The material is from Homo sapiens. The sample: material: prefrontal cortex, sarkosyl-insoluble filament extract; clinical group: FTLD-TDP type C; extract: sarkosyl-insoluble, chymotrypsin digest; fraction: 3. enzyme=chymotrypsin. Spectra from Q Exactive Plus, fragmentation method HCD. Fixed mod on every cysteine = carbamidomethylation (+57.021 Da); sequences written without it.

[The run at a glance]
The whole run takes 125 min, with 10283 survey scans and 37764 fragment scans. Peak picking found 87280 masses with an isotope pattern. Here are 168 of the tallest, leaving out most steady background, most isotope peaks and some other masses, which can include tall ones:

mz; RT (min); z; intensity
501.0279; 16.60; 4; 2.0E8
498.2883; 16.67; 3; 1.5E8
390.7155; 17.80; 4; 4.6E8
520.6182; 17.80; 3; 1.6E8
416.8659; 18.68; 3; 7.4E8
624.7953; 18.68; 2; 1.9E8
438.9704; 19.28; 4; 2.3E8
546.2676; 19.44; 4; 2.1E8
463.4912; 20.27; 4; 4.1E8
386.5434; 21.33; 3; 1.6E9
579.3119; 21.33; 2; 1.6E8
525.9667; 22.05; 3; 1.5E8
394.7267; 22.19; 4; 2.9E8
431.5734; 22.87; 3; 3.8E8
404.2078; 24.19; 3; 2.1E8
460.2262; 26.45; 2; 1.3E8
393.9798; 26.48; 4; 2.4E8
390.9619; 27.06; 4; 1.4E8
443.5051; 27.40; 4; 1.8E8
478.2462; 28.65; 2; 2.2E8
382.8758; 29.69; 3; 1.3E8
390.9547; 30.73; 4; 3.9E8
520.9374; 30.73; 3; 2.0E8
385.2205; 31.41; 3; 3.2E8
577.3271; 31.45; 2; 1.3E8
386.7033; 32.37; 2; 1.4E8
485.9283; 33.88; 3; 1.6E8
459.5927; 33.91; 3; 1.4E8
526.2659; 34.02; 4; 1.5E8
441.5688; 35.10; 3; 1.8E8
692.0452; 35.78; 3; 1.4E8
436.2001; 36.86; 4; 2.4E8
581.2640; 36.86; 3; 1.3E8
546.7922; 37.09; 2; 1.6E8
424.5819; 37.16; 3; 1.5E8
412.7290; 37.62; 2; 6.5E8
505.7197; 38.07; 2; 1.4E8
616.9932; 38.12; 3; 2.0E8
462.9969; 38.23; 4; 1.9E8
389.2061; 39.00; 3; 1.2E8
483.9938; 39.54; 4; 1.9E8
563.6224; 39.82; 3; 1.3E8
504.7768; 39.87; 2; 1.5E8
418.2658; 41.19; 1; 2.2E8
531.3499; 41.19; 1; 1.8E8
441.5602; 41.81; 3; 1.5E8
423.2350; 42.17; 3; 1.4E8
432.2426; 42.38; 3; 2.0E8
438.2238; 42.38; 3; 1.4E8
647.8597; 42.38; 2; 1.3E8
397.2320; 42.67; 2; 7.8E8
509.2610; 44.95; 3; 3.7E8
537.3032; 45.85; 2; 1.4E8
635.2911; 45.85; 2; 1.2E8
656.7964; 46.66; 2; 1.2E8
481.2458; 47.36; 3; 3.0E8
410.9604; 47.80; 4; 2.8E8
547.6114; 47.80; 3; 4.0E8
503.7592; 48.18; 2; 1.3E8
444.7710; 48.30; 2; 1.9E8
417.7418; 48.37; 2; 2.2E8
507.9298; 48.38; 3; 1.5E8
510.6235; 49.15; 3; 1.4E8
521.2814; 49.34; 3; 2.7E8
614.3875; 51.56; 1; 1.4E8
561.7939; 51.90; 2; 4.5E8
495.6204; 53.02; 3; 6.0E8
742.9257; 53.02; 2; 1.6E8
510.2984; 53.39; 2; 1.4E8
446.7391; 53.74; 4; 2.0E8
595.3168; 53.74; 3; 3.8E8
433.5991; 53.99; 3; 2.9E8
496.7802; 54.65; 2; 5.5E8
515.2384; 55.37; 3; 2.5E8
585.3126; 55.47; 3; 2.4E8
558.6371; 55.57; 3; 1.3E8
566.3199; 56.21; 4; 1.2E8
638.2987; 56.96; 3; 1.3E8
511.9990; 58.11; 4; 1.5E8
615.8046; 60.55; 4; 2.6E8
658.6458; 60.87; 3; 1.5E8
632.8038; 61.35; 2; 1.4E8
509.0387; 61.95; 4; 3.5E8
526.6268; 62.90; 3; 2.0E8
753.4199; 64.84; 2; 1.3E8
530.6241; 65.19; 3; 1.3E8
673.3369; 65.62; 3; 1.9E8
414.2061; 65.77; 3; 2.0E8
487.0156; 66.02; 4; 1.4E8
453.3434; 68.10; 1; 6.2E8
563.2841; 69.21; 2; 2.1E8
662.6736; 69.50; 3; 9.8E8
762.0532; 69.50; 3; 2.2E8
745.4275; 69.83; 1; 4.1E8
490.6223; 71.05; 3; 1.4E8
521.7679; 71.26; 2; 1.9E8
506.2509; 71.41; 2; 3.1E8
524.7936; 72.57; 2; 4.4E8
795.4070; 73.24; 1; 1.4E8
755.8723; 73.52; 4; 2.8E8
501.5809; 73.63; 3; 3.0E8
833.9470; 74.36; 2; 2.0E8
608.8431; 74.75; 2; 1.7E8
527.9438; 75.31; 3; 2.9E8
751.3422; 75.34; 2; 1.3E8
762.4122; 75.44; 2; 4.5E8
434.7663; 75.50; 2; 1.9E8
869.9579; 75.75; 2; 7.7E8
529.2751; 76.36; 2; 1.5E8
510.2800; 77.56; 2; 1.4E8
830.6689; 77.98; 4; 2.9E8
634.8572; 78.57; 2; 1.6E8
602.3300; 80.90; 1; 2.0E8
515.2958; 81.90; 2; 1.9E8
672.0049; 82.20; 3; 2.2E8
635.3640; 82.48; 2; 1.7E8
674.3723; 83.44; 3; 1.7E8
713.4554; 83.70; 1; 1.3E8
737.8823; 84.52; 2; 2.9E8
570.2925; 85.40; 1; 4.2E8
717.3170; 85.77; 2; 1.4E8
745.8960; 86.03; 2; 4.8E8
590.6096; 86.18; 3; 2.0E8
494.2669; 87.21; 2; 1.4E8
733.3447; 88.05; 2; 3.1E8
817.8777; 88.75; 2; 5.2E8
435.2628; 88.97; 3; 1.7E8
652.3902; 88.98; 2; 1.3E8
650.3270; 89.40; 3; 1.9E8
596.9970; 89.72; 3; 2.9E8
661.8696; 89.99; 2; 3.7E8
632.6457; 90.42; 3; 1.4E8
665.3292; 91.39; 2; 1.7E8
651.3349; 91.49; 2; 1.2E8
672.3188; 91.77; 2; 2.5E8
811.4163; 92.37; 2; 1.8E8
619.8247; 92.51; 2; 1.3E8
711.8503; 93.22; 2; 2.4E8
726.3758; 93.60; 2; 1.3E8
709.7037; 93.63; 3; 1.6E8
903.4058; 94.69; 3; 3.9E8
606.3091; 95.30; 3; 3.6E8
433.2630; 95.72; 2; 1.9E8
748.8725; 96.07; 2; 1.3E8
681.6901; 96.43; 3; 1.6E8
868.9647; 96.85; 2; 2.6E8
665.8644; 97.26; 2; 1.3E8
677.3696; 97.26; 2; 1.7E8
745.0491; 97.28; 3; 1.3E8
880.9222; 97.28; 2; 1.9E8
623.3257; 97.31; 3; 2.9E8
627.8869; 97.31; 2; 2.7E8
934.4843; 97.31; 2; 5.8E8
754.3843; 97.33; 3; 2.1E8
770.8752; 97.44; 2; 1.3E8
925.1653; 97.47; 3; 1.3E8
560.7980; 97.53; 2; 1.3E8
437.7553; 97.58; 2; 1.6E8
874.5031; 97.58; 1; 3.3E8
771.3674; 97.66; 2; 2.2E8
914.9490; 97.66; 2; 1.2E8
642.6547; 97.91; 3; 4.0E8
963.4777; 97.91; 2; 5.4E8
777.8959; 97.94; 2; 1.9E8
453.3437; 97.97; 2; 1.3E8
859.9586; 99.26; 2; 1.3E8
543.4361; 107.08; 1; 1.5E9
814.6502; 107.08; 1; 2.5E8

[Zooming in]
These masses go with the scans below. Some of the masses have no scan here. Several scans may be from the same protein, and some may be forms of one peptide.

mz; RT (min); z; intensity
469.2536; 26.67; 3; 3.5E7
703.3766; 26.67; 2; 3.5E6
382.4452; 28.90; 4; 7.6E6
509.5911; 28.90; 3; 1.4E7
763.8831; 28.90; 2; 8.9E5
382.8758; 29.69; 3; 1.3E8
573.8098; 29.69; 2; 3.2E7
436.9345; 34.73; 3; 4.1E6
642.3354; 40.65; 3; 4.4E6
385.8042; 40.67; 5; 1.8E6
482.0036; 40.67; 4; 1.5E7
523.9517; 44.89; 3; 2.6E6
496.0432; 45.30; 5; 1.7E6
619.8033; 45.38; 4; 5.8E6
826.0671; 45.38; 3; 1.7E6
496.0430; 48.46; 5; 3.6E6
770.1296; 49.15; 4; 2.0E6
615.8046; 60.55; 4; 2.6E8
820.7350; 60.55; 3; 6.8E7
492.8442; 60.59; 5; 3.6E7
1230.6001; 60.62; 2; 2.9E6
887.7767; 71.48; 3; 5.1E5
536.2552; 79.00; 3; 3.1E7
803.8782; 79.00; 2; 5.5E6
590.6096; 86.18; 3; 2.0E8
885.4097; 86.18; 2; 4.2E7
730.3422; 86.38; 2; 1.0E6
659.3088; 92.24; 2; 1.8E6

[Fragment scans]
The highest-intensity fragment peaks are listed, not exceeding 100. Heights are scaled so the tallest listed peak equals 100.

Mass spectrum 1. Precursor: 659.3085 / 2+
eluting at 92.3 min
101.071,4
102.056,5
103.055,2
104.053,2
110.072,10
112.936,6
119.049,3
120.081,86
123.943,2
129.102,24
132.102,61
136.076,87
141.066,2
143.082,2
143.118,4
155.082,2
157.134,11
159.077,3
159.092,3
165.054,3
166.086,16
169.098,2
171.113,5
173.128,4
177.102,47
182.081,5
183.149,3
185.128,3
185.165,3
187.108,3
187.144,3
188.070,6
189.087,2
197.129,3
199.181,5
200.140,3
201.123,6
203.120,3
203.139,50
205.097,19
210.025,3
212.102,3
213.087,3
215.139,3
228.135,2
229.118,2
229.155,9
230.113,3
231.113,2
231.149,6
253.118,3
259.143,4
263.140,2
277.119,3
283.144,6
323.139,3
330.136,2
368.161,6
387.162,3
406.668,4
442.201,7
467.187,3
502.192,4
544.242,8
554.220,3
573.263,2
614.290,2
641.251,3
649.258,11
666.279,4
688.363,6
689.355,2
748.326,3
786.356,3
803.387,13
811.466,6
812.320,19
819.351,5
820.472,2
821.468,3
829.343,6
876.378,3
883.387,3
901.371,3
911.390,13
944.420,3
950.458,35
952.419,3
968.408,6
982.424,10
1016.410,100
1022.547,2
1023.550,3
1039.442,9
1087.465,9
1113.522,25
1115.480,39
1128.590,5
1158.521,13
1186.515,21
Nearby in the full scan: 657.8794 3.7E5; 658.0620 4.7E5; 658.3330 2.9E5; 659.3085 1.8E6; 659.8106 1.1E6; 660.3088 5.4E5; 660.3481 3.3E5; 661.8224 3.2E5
Proposed sequence: GFYFDRDDVAL
Chance of being right: 99%
Competing matches: n/a
Protein: Ferritin light chain (FTL, P02792)
Labelled peaks:
immonium F	120.081
y1	132.102
immonium Y	136.076
internal VA-CO	143.118
internal VA	171.113
a2	177.102
y2-H2O	185.128
y2	203.139
b2	205.097
b3	368.161
internal DRD	387.162
internal DRDD	502.192
y6	688.363
b6	786.356
y7	803.387
y8	950.458
b8	1016.410
y9	1113.522
b9	1115.480
a10	1158.521
b10	1186.515

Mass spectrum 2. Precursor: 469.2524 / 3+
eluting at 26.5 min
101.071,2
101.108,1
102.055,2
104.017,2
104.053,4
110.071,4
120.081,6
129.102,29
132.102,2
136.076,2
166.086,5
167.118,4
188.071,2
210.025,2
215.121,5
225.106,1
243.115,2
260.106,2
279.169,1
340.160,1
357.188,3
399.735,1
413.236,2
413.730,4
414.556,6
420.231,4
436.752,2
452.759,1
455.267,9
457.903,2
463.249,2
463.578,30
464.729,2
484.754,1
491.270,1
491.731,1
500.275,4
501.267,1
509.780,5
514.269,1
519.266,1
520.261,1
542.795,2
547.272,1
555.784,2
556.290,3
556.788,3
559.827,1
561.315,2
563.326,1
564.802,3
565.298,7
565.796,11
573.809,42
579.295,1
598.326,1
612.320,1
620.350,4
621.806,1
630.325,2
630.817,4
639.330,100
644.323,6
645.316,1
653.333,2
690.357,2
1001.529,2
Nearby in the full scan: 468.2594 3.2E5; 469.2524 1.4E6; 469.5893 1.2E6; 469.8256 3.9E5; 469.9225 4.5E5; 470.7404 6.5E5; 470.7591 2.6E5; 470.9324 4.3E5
Proposed sequence: KMQNQRGGRALF
Chance of being right: 99%
Competing matches: n/a
Protein: Ferritin light chain (FTL, P02792)
Labelled peaks:
immonium Q	101.071
a1	101.108
immonium M	104.053
immonium F	120.081
y1	166.086
b2-NH3	243.115
internal MQ	260.106
y2	279.169
y8²⁺	452.759
p-H2O³⁺	463.249
p-NH3³⁺	463.578
y9-NH3²⁺	501.267
y9²⁺	509.780
b9-NH3²⁺	520.261
b10-NH3²⁺	555.784
b10-NH3²⁺ M+1	556.290
b10-NH3²⁺ M+2	556.788
y5	563.326
y10-NH3²⁺	565.298
y10²⁺	573.809
b11-NH3²⁺	612.320
y6	620.350
y11-NH3²⁺	630.817
y11²⁺	639.330
y9-NH3	1001.529

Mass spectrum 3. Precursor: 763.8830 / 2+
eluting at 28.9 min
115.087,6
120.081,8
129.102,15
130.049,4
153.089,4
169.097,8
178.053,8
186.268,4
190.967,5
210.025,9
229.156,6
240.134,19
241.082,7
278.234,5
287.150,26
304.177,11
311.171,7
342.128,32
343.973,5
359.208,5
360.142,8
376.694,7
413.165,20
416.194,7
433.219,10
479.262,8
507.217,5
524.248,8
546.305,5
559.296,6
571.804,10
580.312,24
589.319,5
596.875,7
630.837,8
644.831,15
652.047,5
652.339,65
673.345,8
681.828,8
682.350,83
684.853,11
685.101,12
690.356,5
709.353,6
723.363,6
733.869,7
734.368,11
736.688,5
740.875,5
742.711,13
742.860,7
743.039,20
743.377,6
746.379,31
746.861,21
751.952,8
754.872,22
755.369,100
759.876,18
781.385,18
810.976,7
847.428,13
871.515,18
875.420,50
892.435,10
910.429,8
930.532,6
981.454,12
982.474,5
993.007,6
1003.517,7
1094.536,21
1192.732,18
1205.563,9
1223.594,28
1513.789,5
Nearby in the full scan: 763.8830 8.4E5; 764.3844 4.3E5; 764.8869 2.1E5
Proposed sequence: FRELAEEKREGY
Chance of being right: 99%
Competing matches: n/a
Protein: Ferritin light chain (FTL, P02792)
Labelled peaks:
immonium F	120.081
b2-NH3	287.150
b2	304.177
b3-NH3	416.194
b3	433.219
y4-NH3	507.217
y4	524.248
b4	546.305
b9-NH3²⁺	571.804
b9²⁺	580.312
b10²⁺	644.831
y5	652.339
b11²⁺	673.345
y11-NH3²⁺	681.828
y11²⁺	690.356
b6	746.379
p-H2O²⁺	754.872
p-NH3²⁺	755.369
y6	781.385
a7	847.428
b7	875.420
y7	910.429
y8	981.454
b8	1003.517
y9	1094.536
y10-H2O	1205.563
y10	1223.594

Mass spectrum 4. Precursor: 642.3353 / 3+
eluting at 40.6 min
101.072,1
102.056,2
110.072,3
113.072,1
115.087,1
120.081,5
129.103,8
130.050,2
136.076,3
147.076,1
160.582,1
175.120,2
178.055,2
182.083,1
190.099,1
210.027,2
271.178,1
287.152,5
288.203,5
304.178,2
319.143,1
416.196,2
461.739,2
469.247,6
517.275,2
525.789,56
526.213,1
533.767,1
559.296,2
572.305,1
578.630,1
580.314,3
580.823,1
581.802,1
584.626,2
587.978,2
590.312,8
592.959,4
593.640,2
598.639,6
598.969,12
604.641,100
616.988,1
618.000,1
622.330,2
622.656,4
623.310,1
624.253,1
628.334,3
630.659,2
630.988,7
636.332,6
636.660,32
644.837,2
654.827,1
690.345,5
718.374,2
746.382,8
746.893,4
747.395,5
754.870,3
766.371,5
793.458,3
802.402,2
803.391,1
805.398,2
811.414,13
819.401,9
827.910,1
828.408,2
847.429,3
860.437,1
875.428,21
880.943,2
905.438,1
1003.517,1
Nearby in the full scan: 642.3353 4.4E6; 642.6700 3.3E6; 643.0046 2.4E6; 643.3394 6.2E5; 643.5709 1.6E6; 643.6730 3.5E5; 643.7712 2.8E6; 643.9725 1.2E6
Compared with scan 3, this peptide measures about 398.23 Da heavier. Recurring here: scan 3's b2, b6, b7, b8 and b10²⁺.
Proposed sequence: FRELAEEKREGYERL
Chance of being right: 99%
Competing matches: n/a
Protein: Ferritin light chain (FTL, P02792)
Labelled peaks:
immonium E	102.056
immonium F	120.081
immonium Y	136.076
y2-NH3	271.178
b2-NH3	287.152
y2	288.203
b2	304.178
b3-NH3	416.196
y7²⁺	461.739
y8-NH3²⁺	517.275
y8²⁺	525.789
y4	580.314
y9-NH3²⁺	581.802
y9²⁺	590.312
p-H2O³⁺	636.332
p-NH3³⁺	636.660
b10²⁺	644.837
y10²⁺	654.827
y11²⁺	690.345
b6	746.382
y12²⁺	746.893
y12²⁺ M+1	747.395
b12²⁺	754.870
y6	766.371
y13-H2O²⁺	802.402
y13²⁺	811.414
b13²⁺	819.401
a7	847.429
b7	875.428
y14-NH3²⁺	880.943
y7-NH3	905.438
b8	1003.517

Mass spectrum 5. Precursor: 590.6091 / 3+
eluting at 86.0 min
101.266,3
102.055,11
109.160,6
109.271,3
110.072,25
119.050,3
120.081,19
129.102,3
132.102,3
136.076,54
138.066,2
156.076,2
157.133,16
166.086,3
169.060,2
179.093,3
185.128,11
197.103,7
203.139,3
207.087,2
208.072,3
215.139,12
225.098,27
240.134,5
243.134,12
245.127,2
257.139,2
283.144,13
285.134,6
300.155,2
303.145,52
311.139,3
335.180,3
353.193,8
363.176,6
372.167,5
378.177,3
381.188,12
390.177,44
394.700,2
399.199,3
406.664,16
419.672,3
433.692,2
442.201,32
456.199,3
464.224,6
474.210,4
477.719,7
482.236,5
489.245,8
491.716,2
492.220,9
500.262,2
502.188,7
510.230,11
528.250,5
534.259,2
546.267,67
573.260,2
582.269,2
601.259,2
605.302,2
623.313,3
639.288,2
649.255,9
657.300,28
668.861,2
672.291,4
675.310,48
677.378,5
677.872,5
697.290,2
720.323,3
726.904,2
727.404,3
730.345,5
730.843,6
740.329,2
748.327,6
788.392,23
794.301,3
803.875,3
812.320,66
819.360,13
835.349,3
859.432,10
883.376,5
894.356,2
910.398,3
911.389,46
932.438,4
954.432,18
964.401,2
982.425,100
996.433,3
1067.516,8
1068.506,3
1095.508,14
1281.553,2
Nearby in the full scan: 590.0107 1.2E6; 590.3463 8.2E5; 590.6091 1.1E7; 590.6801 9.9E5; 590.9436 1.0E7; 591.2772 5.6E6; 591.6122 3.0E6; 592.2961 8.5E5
Proposed sequence: YFDRDDVALEGVSHF
Chance of being right: 99%
Competing matches: n/a
Protein: Ferritin light chain (FTL, P02792)
Labelled peaks:
immonium E	102.055
immonium H	110.072
immonium F	120.081
immonium Y	136.076
internal AL-CO	157.133
y1	166.086
internal AL	185.128
internal SH-CO	197.103
internal SH-H2O	207.087
internal LE-CO	215.139
internal SH	225.098
internal LE	243.134
y4²⁺	245.127
a2	283.144
y2-H2O	285.134
internal LEG	300.155
y2	303.145
b2	311.139
y3-H2O	372.167
internal GVSH	381.188
y3	390.177
y7²⁺	394.700
b6²⁺	406.664
b7²⁺	456.199
y4	489.245
b8²⁺	491.716
internal DRDD	502.188
y5	546.267
b4	582.269
y6-H2O	657.300
y6	675.310
b5	697.290
y13²⁺	730.345
y13²⁺ M+1	730.843
y7	788.392
y14²⁺	803.875
b6	812.320
y8	859.432
b7-NH3	894.356
b7	911.389
a8	954.432
b8	982.425
a9	1067.516
b9	1095.508

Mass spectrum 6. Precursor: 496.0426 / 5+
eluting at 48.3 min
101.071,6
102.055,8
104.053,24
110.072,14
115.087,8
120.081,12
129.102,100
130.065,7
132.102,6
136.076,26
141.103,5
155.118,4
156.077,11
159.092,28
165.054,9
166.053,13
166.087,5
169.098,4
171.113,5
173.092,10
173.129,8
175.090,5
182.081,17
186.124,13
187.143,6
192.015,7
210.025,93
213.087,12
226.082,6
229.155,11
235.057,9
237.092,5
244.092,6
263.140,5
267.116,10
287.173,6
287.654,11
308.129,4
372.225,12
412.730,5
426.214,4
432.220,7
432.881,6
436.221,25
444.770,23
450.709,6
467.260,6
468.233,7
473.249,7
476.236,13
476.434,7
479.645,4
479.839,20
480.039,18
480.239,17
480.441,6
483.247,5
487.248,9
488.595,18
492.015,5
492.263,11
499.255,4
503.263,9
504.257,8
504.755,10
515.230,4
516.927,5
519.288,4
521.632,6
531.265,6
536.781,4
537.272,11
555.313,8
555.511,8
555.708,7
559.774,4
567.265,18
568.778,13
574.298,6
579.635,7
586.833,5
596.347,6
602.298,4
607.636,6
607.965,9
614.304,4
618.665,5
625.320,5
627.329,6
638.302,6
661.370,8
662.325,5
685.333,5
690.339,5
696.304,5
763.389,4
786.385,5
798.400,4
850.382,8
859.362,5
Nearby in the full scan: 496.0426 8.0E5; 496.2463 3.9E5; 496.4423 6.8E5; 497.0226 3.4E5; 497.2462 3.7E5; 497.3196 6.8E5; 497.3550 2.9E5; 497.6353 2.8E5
Proposed sequence: QDIKKPAEDEWGKTPDAMKAAM[+15.9949]
Chance of being right: 90%
Competing matches: n/a
Protein: Ferritin light chain (FTL, P02792)
Labelled peaks:
a1	101.071
immonium E	102.055
immonium M	104.053
immonium W	159.092
y1	166.053
y2-CH4SO	173.092
b2-H2O	226.082
y2	237.092
b2	244.092
internal GKT	287.173
y3	308.129
y4-CH4SO	372.225
y4	436.221
b4-H2O	467.260
internal WGKT	473.249
p-CH4SO⁵⁺	483.247
y5-CH4SO	503.263
b9-H2O²⁺	504.257
b9-NH3²⁺	504.755
y10-H2O²⁺	531.265
y11-CH4SO²⁺	536.781
y11-H2O²⁺	559.774
y5	567.265
y11²⁺	568.778
b5-NH3	596.347
y6	638.302
b11-NH3²⁺	662.325
b12-H2O²⁺	690.339
b13²⁺	763.389
y8-CH4SO	786.385
y8	850.382

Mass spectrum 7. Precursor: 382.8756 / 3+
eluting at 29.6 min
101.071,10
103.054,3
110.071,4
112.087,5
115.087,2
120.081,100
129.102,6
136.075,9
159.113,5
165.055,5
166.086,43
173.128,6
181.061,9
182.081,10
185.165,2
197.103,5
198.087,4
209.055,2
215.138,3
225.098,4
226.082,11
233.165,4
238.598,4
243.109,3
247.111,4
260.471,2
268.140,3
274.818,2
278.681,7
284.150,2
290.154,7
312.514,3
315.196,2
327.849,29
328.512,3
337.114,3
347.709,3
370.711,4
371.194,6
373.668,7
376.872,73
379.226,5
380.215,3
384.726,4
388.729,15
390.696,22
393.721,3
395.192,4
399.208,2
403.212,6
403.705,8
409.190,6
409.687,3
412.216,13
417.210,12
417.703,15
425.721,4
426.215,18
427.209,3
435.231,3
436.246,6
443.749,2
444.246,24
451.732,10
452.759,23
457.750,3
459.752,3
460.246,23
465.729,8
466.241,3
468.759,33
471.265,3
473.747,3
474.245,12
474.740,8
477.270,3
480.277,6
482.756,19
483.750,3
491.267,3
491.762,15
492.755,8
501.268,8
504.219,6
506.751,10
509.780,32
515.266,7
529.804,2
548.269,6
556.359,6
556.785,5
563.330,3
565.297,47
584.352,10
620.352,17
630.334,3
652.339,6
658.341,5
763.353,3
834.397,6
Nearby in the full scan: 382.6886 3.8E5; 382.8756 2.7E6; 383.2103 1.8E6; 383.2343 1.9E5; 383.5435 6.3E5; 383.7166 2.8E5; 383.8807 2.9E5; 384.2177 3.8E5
Relative to scan 2, the neutral mass is about 259.13 Da lighter. The peaks in common include that scan's y1, y5, y6, y8²⁺ and y9²⁺.
Proposed sequence: QNQRGGRALF
Chance of being right: 99%
Competing matches: n/a
Protein: Ferritin light chain (FTL, P02792)
Labelled peaks:
a1	101.071
immonium R-NH3	112.087
immonium F	120.081
y1	166.086
b2-H2O	225.098
b2-NH3	226.082
b2	243.109
p-H2O³⁺	376.872
y7-NH3²⁺	380.215
y7²⁺	388.729
b7-NH3²⁺	390.696
b7²⁺	399.208
b8-H2O²⁺	425.721
b8-NH3²⁺	426.215
y8-NH3²⁺	444.246
y8²⁺	452.759
b9-NH3²⁺	482.756
b9²⁺	491.267
y9-NH3²⁺	501.268
y9²⁺	509.780
y5	563.330
y6	620.352

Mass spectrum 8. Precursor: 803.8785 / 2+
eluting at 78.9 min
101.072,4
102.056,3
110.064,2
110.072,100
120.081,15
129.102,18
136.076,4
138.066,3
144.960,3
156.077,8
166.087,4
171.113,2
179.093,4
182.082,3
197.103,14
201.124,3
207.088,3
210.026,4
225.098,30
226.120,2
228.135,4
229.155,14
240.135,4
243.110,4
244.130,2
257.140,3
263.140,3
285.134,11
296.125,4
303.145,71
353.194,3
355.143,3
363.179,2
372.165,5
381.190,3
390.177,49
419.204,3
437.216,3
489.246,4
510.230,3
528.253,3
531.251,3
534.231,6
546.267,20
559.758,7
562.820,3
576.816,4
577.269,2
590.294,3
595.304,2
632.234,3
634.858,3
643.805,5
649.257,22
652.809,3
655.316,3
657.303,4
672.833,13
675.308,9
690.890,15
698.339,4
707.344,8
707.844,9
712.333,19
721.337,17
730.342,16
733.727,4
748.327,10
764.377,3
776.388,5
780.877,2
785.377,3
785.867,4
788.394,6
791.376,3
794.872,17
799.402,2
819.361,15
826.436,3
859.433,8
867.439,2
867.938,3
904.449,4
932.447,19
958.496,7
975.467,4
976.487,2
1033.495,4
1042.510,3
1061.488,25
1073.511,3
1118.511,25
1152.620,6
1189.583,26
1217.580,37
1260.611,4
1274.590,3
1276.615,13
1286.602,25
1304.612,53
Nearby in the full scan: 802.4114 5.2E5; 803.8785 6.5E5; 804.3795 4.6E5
Compared with scan 5, the neutral mass is about 163.06 Da lighter. Recurring here: that scan's y2, y3, y4, y5, y6, y7, y8 and y13²⁺. Moved by the same mass: that scan's b4 to 419.204 (b3 here), b5 to 534.231 (b4 here), b6 to 649.257 (b5 here), b7 to 748.327 (b6 here), b8 to 819.361 (b7 here).
Proposed sequence: FDRDDVALEGVSHF
Chance of being right: 99%
Competing matches: n/a
Protein: Ferritin light chain (FTL, P02792)
Labelled peaks:
immonium E	102.056
immonium H	110.072
immonium F	120.081
y1	166.087
internal VA	171.113
internal SH-CO	197.103
internal SH-H2O	207.088
internal SH	225.098
internal GVS-H2O	226.120
internal GVS	244.130
y2-H2O	285.134
y2	303.145
y3-H2O	372.165
internal GVSH	381.190
y3	390.177
b3	419.204
y4	489.246
y5-H2O	528.253
b9²⁺	531.251
b4	534.231
y5	546.267
b10²⁺	559.758
b5-NH3	632.234
b12-H2O²⁺	643.805
b5	649.257
b12²⁺	652.809
y6-H2O	657.303
y12²⁺	672.833
y6	675.308
b13-H2O²⁺	712.333
b13²⁺	721.337
y13²⁺	730.342
b6	748.327
y7	788.394
p-H2O²⁺	794.872
b7	819.361
y8	859.433
a8	904.449
b8	932.447
y9	958.496
a9	1033.495
b9	1061.488
b10	1118.511
a11	1189.583
b11	1217.580
a12	1276.615
b12-H2O	1286.602
b12	1304.612

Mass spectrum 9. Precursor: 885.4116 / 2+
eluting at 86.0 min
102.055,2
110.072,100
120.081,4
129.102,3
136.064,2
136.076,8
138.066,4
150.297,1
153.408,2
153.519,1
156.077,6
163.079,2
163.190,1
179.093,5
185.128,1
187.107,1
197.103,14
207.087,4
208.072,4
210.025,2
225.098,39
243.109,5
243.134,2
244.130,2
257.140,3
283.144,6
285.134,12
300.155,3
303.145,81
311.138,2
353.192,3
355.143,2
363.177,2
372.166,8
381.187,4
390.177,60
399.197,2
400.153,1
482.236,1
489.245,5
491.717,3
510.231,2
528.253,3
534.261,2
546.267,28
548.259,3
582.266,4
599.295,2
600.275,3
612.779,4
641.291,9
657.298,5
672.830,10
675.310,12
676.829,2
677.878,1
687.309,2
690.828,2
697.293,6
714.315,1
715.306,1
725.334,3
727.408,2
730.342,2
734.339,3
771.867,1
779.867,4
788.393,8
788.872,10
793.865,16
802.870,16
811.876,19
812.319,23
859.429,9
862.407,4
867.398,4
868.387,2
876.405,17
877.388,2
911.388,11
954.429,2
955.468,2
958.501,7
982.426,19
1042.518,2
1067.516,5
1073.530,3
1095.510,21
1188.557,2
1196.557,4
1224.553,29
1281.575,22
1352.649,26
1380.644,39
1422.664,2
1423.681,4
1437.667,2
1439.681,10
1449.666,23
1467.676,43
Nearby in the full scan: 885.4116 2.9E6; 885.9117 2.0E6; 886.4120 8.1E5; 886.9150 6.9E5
Same neutral mass as scan 5, at another charge and at about the same time. Recurring here: scan 5's y2, y3, y4, y5, y6, y7, y8 and y13²⁺.
Proposed sequence: YFDRDDVALEGVSHF
Chance of being right: 98%
Competing matches: n/a
Protein: Ferritin light chain (FTL, P02792)
Labelled peaks:
immonium E	102.055
immonium H	110.072
immonium F	120.081
immonium Y	136.076
internal AL	185.128
internal VS	187.107
internal SH-CO	197.103
internal SH-H2O	207.087
internal SH	225.098
internal LE	243.134
internal GVS	244.130
a2	283.144
y2-H2O	285.134
internal LEG	300.155
y2	303.145
b2	311.138
y3-H2O	372.166
internal GVSH	381.187
y3	390.177
y4	489.245
b8²⁺	491.717
y5-H2O	528.253
y5	546.267
b9²⁺	548.259
b4	582.266
b10²⁺	612.779
b11²⁺	641.291
y6-H2O	657.298
y12²⁺	672.830
y6	675.310
b12²⁺	690.828
b5	697.293
b13-H2O²⁺	725.334
y13²⁺	730.342
b13²⁺	734.339
y7	788.393
b14-H2O²⁺	793.865
b14²⁺	802.870
b6	812.319
y8	859.429
p-H2O²⁺	876.405
b7	911.388
a8	954.429
y9	958.501
b8	982.426
a9	1067.516
y10	1073.530
b9	1095.510
y11	1188.557
a10	1196.557
b10	1224.553
b11	1281.575
a12	1352.649
b12	1380.644
a13	1439.681
b13-H2O	1449.666
b13	1467.676

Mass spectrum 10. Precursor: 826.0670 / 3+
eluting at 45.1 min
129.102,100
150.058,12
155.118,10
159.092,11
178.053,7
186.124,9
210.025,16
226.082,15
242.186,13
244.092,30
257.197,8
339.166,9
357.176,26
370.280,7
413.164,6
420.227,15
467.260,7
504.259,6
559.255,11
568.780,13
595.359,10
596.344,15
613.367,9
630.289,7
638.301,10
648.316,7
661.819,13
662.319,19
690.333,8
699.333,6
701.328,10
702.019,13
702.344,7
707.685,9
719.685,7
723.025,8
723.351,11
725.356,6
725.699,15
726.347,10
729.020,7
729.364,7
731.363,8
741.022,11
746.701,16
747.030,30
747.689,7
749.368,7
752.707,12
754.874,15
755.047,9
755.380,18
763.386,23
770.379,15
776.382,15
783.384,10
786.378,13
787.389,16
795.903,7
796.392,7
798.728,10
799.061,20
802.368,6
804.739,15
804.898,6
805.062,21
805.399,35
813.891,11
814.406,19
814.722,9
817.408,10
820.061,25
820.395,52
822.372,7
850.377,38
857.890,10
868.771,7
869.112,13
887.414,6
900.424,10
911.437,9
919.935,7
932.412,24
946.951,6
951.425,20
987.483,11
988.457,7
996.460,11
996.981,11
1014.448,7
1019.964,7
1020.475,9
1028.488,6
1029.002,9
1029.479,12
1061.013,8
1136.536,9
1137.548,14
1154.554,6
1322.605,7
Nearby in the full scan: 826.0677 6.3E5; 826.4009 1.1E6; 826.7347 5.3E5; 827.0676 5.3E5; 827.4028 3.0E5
The same neutral mass as scan 6, at another charge, but 3 min earlier. A modification may sit on another residue here, which would move the fragments between the two sites. Shared peaks include scan 6's b2, b13²⁺, y6, y8 and y11²⁺.
Proposed sequence: QDIKKPAEDEWGKTPDAM[+15.9949]KAAM
Chance of being right: 99%
Competing matches: n/a
Protein: Ferritin light chain (FTL, P02792)
Labelled peaks:
y1	150.058
immonium W	159.092
internal GK	186.124
b2-H2O	226.082
internal IK	242.186
b2	244.092
internal KK	257.197
b3-H2O	339.166
b3	357.176
internal IKK	370.280
internal PAED	413.164
y4	420.227
b4-H2O	467.260
b9-H2O²⁺	504.259
internal PDAM[+15.9949]K	559.255
y11²⁺	568.780
b5-H2O	595.359
b5-NH3	596.344
b5	613.367
internal PDAM[+15.9949]KA	630.289
y6	638.301
y12²⁺	661.819
b11-NH3²⁺	662.319
b12-H2O²⁺	690.333
b12²⁺	699.333
y13²⁺	726.347
b13-NH3²⁺	754.874
b13-NH3²⁺ M+1	755.380
b13²⁺	763.386
y21³⁺	783.384
y8-CH4SO	786.378
b14-H2O²⁺	804.898
b14-NH3²⁺	805.399
p-H2O³⁺	820.061
p-NH3³⁺	820.395
y8	850.377
b16-NH3²⁺	911.437
b16²⁺	919.935
y17²⁺	932.412
b17-NH3²⁺	946.951
y9	951.425
y18²⁺	996.460
b18-H2O²⁺	1019.964
b18-NH3²⁺	1020.475
b18²⁺	1029.002
y11	1136.536
b10-NH3	1137.548
b10	1154.554
y12	1322.605

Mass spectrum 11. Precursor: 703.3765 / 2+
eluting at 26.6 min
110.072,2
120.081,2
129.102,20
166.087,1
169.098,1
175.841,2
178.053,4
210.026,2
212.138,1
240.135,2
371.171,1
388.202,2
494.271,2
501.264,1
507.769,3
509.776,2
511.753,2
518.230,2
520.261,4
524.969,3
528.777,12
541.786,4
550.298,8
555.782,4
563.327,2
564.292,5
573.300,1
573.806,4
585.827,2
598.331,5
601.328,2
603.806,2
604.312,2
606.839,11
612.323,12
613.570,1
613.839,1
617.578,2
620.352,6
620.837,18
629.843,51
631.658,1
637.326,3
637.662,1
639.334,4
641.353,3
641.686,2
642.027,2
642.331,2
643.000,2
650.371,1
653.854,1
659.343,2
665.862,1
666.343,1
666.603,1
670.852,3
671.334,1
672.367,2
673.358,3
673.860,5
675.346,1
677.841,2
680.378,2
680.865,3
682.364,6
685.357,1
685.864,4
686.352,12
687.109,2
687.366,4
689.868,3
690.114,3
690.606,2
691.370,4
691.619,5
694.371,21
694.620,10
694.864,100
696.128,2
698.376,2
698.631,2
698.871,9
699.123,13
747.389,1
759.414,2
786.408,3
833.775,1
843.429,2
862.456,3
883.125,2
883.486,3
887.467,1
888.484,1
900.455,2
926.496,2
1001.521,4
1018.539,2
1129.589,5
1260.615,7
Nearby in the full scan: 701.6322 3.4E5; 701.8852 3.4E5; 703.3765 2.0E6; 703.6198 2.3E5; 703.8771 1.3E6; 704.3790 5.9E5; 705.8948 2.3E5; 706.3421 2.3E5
Same neutral mass as scan 2, at another charge and at about the same time. Shared peaks include that scan's y1, y5, y6, y9²⁺, y10²⁺ and y11²⁺.
Proposed sequence: KMQNQRGGRALF
Chance of being right: 99%
Competing matches: n/a
Protein: Ferritin light chain (FTL, P02792)
Labelled peaks:
immonium F	120.081
y1	166.087
b3-NH3	371.171
b3	388.202
y9-NH3²⁺	501.264
y9²⁺	509.776
b9-NH3²⁺	520.261
b9²⁺	528.777
b10-NH3²⁺	555.782
y5	563.327
b10²⁺	564.292
y10²⁺	573.806
b11-NH3²⁺	612.323
y6	620.352
b11²⁺	620.837
y11²⁺	639.334
p-H2O²⁺	694.371
p-NH3²⁺	694.864
y7-NH3	759.414
b6	786.408
b7	843.429
b8	900.455
y9-NH3	1001.521
y9	1018.539
y10-NH3	1129.589
y11-NH3	1260.615

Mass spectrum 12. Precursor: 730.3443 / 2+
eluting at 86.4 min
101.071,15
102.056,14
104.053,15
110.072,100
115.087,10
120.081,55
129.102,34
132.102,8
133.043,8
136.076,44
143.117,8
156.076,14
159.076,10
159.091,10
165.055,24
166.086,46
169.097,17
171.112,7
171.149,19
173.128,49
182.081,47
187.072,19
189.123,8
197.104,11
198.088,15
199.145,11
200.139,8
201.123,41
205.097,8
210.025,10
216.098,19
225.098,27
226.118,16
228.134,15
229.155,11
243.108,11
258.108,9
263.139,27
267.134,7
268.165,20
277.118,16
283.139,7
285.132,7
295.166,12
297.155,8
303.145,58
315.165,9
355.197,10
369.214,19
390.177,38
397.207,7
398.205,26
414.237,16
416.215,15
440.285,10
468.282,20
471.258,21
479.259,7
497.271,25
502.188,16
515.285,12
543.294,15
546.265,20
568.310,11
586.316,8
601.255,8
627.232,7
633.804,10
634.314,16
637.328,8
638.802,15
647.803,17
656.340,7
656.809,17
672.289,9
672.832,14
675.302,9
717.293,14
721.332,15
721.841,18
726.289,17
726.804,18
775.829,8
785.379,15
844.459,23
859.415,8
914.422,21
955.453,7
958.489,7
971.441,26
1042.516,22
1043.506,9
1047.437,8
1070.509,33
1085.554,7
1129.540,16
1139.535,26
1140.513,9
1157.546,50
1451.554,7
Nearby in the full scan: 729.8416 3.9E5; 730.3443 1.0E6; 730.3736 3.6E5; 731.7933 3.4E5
Relative to scan 8, the neutral mass is about 147.07 Da lighter. Recurring here: that scan's y1, y2, y3, y5, y6, y9 and y12²⁺. Moved by the same mass: that scan's b5 to 502.188 (b4 here), b6 to 601.255 (b5 here), b7 to 672.289 (b6 here), b8 to 785.379 (b7 here), b9 to 914.422 (b8 here).
Proposed sequence: DRDDVALEGVSHF
Chance of being right: 99%
Competing matches: n/a
Protein: Ferritin light chain (FTL, P02792)
Labelled peaks:
immonium E	102.056
immonium H	110.072
immonium F	120.081
y1	166.086
y2-H2O	285.132
y2	303.145
y3	390.177
b4	502.188
y5	546.265
b5	601.255
b12-H2O²⁺	638.802
b12²⁺	647.803
b6	672.289
y12²⁺	672.832
y6	675.302
p-H2O²⁺	721.332
b7	785.379
b8	914.422
y9	958.489
b9	971.441
a10	1042.516
b10	1070.509
a11	1129.540
b11-H2O	1139.535
b11-NH3	1140.513
b11	1157.546

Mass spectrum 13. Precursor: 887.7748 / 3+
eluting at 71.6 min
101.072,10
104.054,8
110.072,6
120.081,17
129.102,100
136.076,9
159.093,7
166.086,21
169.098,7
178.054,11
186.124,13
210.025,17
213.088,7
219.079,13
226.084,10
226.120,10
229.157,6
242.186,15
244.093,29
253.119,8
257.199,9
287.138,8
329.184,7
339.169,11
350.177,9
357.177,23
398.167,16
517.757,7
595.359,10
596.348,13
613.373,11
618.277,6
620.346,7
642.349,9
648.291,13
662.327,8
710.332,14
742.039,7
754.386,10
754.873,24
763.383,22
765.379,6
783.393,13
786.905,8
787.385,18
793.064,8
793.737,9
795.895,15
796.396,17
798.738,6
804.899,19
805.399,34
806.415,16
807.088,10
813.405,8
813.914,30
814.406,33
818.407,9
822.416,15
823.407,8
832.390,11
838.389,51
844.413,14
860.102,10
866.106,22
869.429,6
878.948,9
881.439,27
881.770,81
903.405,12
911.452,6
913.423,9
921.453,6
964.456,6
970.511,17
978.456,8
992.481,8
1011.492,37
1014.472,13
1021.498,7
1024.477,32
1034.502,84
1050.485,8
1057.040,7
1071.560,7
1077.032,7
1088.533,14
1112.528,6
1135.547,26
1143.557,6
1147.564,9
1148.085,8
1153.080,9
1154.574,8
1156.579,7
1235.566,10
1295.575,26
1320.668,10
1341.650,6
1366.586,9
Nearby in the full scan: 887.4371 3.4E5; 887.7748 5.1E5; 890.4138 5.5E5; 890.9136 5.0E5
Proposed sequence: QDIKKPAEDEWGKTPDAMKAAM[+15.9949]AL as its M+1 isotope
Chance of being right: 98%
Competing matches: n/a
Protein: Ferritin light chain (FTL, P02792)
Labelled peaks:
a1	101.072
immonium M	104.054
immonium W	159.093
internal PA	169.098
internal GK	186.124
internal PD	213.088
internal AM[+15.9949]	219.079
b2-H2O	226.084
internal IK	242.186
b2	244.093
internal KK	257.199
a3	329.184
b3-H2O	339.169
y3	350.177
b3	357.177
y10²⁺	517.757
b5-H2O	595.359
b5-NH3	596.348
b5	613.373
y6	620.346
b11-NH3²⁺	662.327
b13-H2O²⁺	754.386
b13-NH3²⁺	754.873
b13²⁺	763.383
b14-H2O²⁺	804.899
y8-NH3	805.399
y22³⁺	806.415
b14²⁺	813.914
y15²⁺	818.407
y8	822.416
p-CH4SO³⁺	866.106
p-H2O³⁺	881.439
p-NH3³⁺	881.770
b16-NH3²⁺	911.452
y10-CH4SO	970.511
y19-CH4SO²⁺	992.481
y19²⁺	1024.477
y10	1034.502
y11-CH4SO	1071.560
y20²⁺	1088.533
y11	1135.547
y21-H2O²⁺	1143.557
b21-NH3²⁺	1147.564
b10	1154.574
y13	1320.668

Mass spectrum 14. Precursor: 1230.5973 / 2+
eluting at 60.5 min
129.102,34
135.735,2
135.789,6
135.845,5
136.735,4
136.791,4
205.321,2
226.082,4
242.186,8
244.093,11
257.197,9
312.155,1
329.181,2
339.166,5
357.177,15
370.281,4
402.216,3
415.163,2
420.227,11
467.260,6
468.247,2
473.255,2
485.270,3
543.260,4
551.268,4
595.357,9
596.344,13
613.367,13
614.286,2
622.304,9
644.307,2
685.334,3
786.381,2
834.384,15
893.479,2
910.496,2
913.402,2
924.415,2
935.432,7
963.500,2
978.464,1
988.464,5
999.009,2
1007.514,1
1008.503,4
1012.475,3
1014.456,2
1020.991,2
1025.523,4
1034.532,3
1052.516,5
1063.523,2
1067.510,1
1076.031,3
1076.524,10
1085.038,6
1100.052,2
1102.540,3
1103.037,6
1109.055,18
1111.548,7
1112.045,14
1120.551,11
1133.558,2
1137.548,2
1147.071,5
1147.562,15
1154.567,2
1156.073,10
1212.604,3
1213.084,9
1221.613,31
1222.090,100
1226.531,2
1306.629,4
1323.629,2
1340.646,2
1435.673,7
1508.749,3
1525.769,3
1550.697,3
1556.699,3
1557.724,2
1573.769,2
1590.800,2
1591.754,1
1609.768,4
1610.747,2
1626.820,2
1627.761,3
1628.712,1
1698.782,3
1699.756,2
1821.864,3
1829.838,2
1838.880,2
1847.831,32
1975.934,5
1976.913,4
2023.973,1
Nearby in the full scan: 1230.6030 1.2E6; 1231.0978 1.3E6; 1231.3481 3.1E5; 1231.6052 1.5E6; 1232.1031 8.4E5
Compared with scan 6, the neutral mass is about 16.00 Da lighter. Recurring here: scan 6's b2. Shifted by that mass: scan 6's y4 to 420.227, y5 to 551.268, y6 to 622.304, y8 to 834.384.
Proposed sequence: QDIKKPAEDEWGKTPDAMKAAM
Chance of being right: 99%
Competing matches: n/a
Protein: Ferritin light chain (FTL, P02792)
Labelled peaks:
b2-H2O	226.082
internal IK	242.186
b2	244.093
internal KK	257.197
a3	329.181
b3-H2O	339.166
b3	357.177
internal IKK	370.281
y4-H2O	402.216
internal PDAM	415.163
y4	420.227
b4-H2O	467.260
b4-NH3	468.247
b4	485.270
internal PDAMK	543.260
y5	551.268
b5-H2O	595.357
b5-NH3	596.344
b5	613.367
y6	622.304
y8	834.384
b8-NH3	893.479
b8	910.496
y17²⁺	924.415
y9	935.432
y18²⁺	988.464
b9-H2O	1007.514
b9-NH3	1008.503
b18-NH3²⁺	1012.475
b18²⁺	1020.991
b9	1025.523
y19²⁺	1052.516
y10	1063.523
b19-H2O²⁺	1076.031
b19-NH3²⁺	1076.524
b19²⁺	1085.038
y20-H2O²⁺	1100.052
y11-H2O	1102.540
y20²⁺	1109.055
b20-H2O²⁺	1111.548
b20-NH3²⁺	1112.045
y11	1120.551
b10-NH3	1137.548
b21-H2O²⁺	1147.071
b21-NH3²⁺	1147.562
b10	1154.567
b21²⁺	1156.073
p-NH3²⁺	1222.090
y12	1306.629
b11-NH3	1323.629
b11	1340.646
y13	1435.673
b13-NH3	1508.749
b13	1525.769
y14	1550.697
b14	1626.820
b16-NH3	1821.864
b16	1838.880
y17	1847.831
y18	1975.934

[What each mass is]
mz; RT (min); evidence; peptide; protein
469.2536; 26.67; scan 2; KMQNQRGGRALF; FTL
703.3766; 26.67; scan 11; KMQNQRGGRALF; FTL
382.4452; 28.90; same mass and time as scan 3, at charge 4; FRELAEEKREGY; FTL
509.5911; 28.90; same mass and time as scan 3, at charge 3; FRELAEEKREGY; FTL
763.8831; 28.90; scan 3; FRELAEEKREGY; FTL
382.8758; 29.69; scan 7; QNQRGGRALF; FTL
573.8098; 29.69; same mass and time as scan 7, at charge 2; QNQRGGRALF; FTL
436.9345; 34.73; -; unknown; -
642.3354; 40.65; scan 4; FRELAEEKREGYERL; FTL
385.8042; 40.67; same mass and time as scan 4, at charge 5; FRELAEEKREGYERL; FTL
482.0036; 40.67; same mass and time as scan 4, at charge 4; FRELAEEKREGYERL; FTL
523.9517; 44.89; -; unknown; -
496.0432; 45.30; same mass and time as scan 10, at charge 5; QDIKKPAEDEWGKTPDAM[+15.9949]KAAM; FTL
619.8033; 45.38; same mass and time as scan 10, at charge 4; QDIKKPAEDEWGKTPDAM[+15.9949]KAAM; FTL
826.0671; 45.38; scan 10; QDIKKPAEDEWGKTPDAM[+15.9949]KAAM; FTL
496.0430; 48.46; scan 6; QDIKKPAEDEWGKTPDAMKAAM[+15.9949]; FTL
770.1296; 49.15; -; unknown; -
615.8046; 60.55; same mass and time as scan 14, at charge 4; QDIKKPAEDEWGKTPDAMKAAM; FTL
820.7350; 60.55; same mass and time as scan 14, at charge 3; QDIKKPAEDEWGKTPDAMKAAM; FTL
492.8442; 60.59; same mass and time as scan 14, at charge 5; QDIKKPAEDEWGKTPDAMKAAM; FTL
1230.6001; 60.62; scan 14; QDIKKPAEDEWGKTPDAMKAAM; FTL
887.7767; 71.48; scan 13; QDIKKPAEDEWGKTPDAMKAAM[+15.9949]AL as its M+1 isotope; FTL
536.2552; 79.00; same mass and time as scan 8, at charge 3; FDRDDVALEGVSHF; FTL
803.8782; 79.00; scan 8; FDRDDVALEGVSHF; FTL
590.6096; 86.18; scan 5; YFDRDDVALEGVSHF; FTL
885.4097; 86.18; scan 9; YFDRDDVALEGVSHF; FTL
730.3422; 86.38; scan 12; DRDDVALEGVSHF; FTL
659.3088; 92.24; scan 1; GFYFDRDDVAL; FTL

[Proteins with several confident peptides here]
- Scans 1, 2, 3, 4, 5, 6, 7, 8, 9, 10, 11, 12, 13 and 14: 10 peptides of Ferritin light chain (FTL, P02792). These scans cover residues 35-66 and 68-103 of its 175 residues.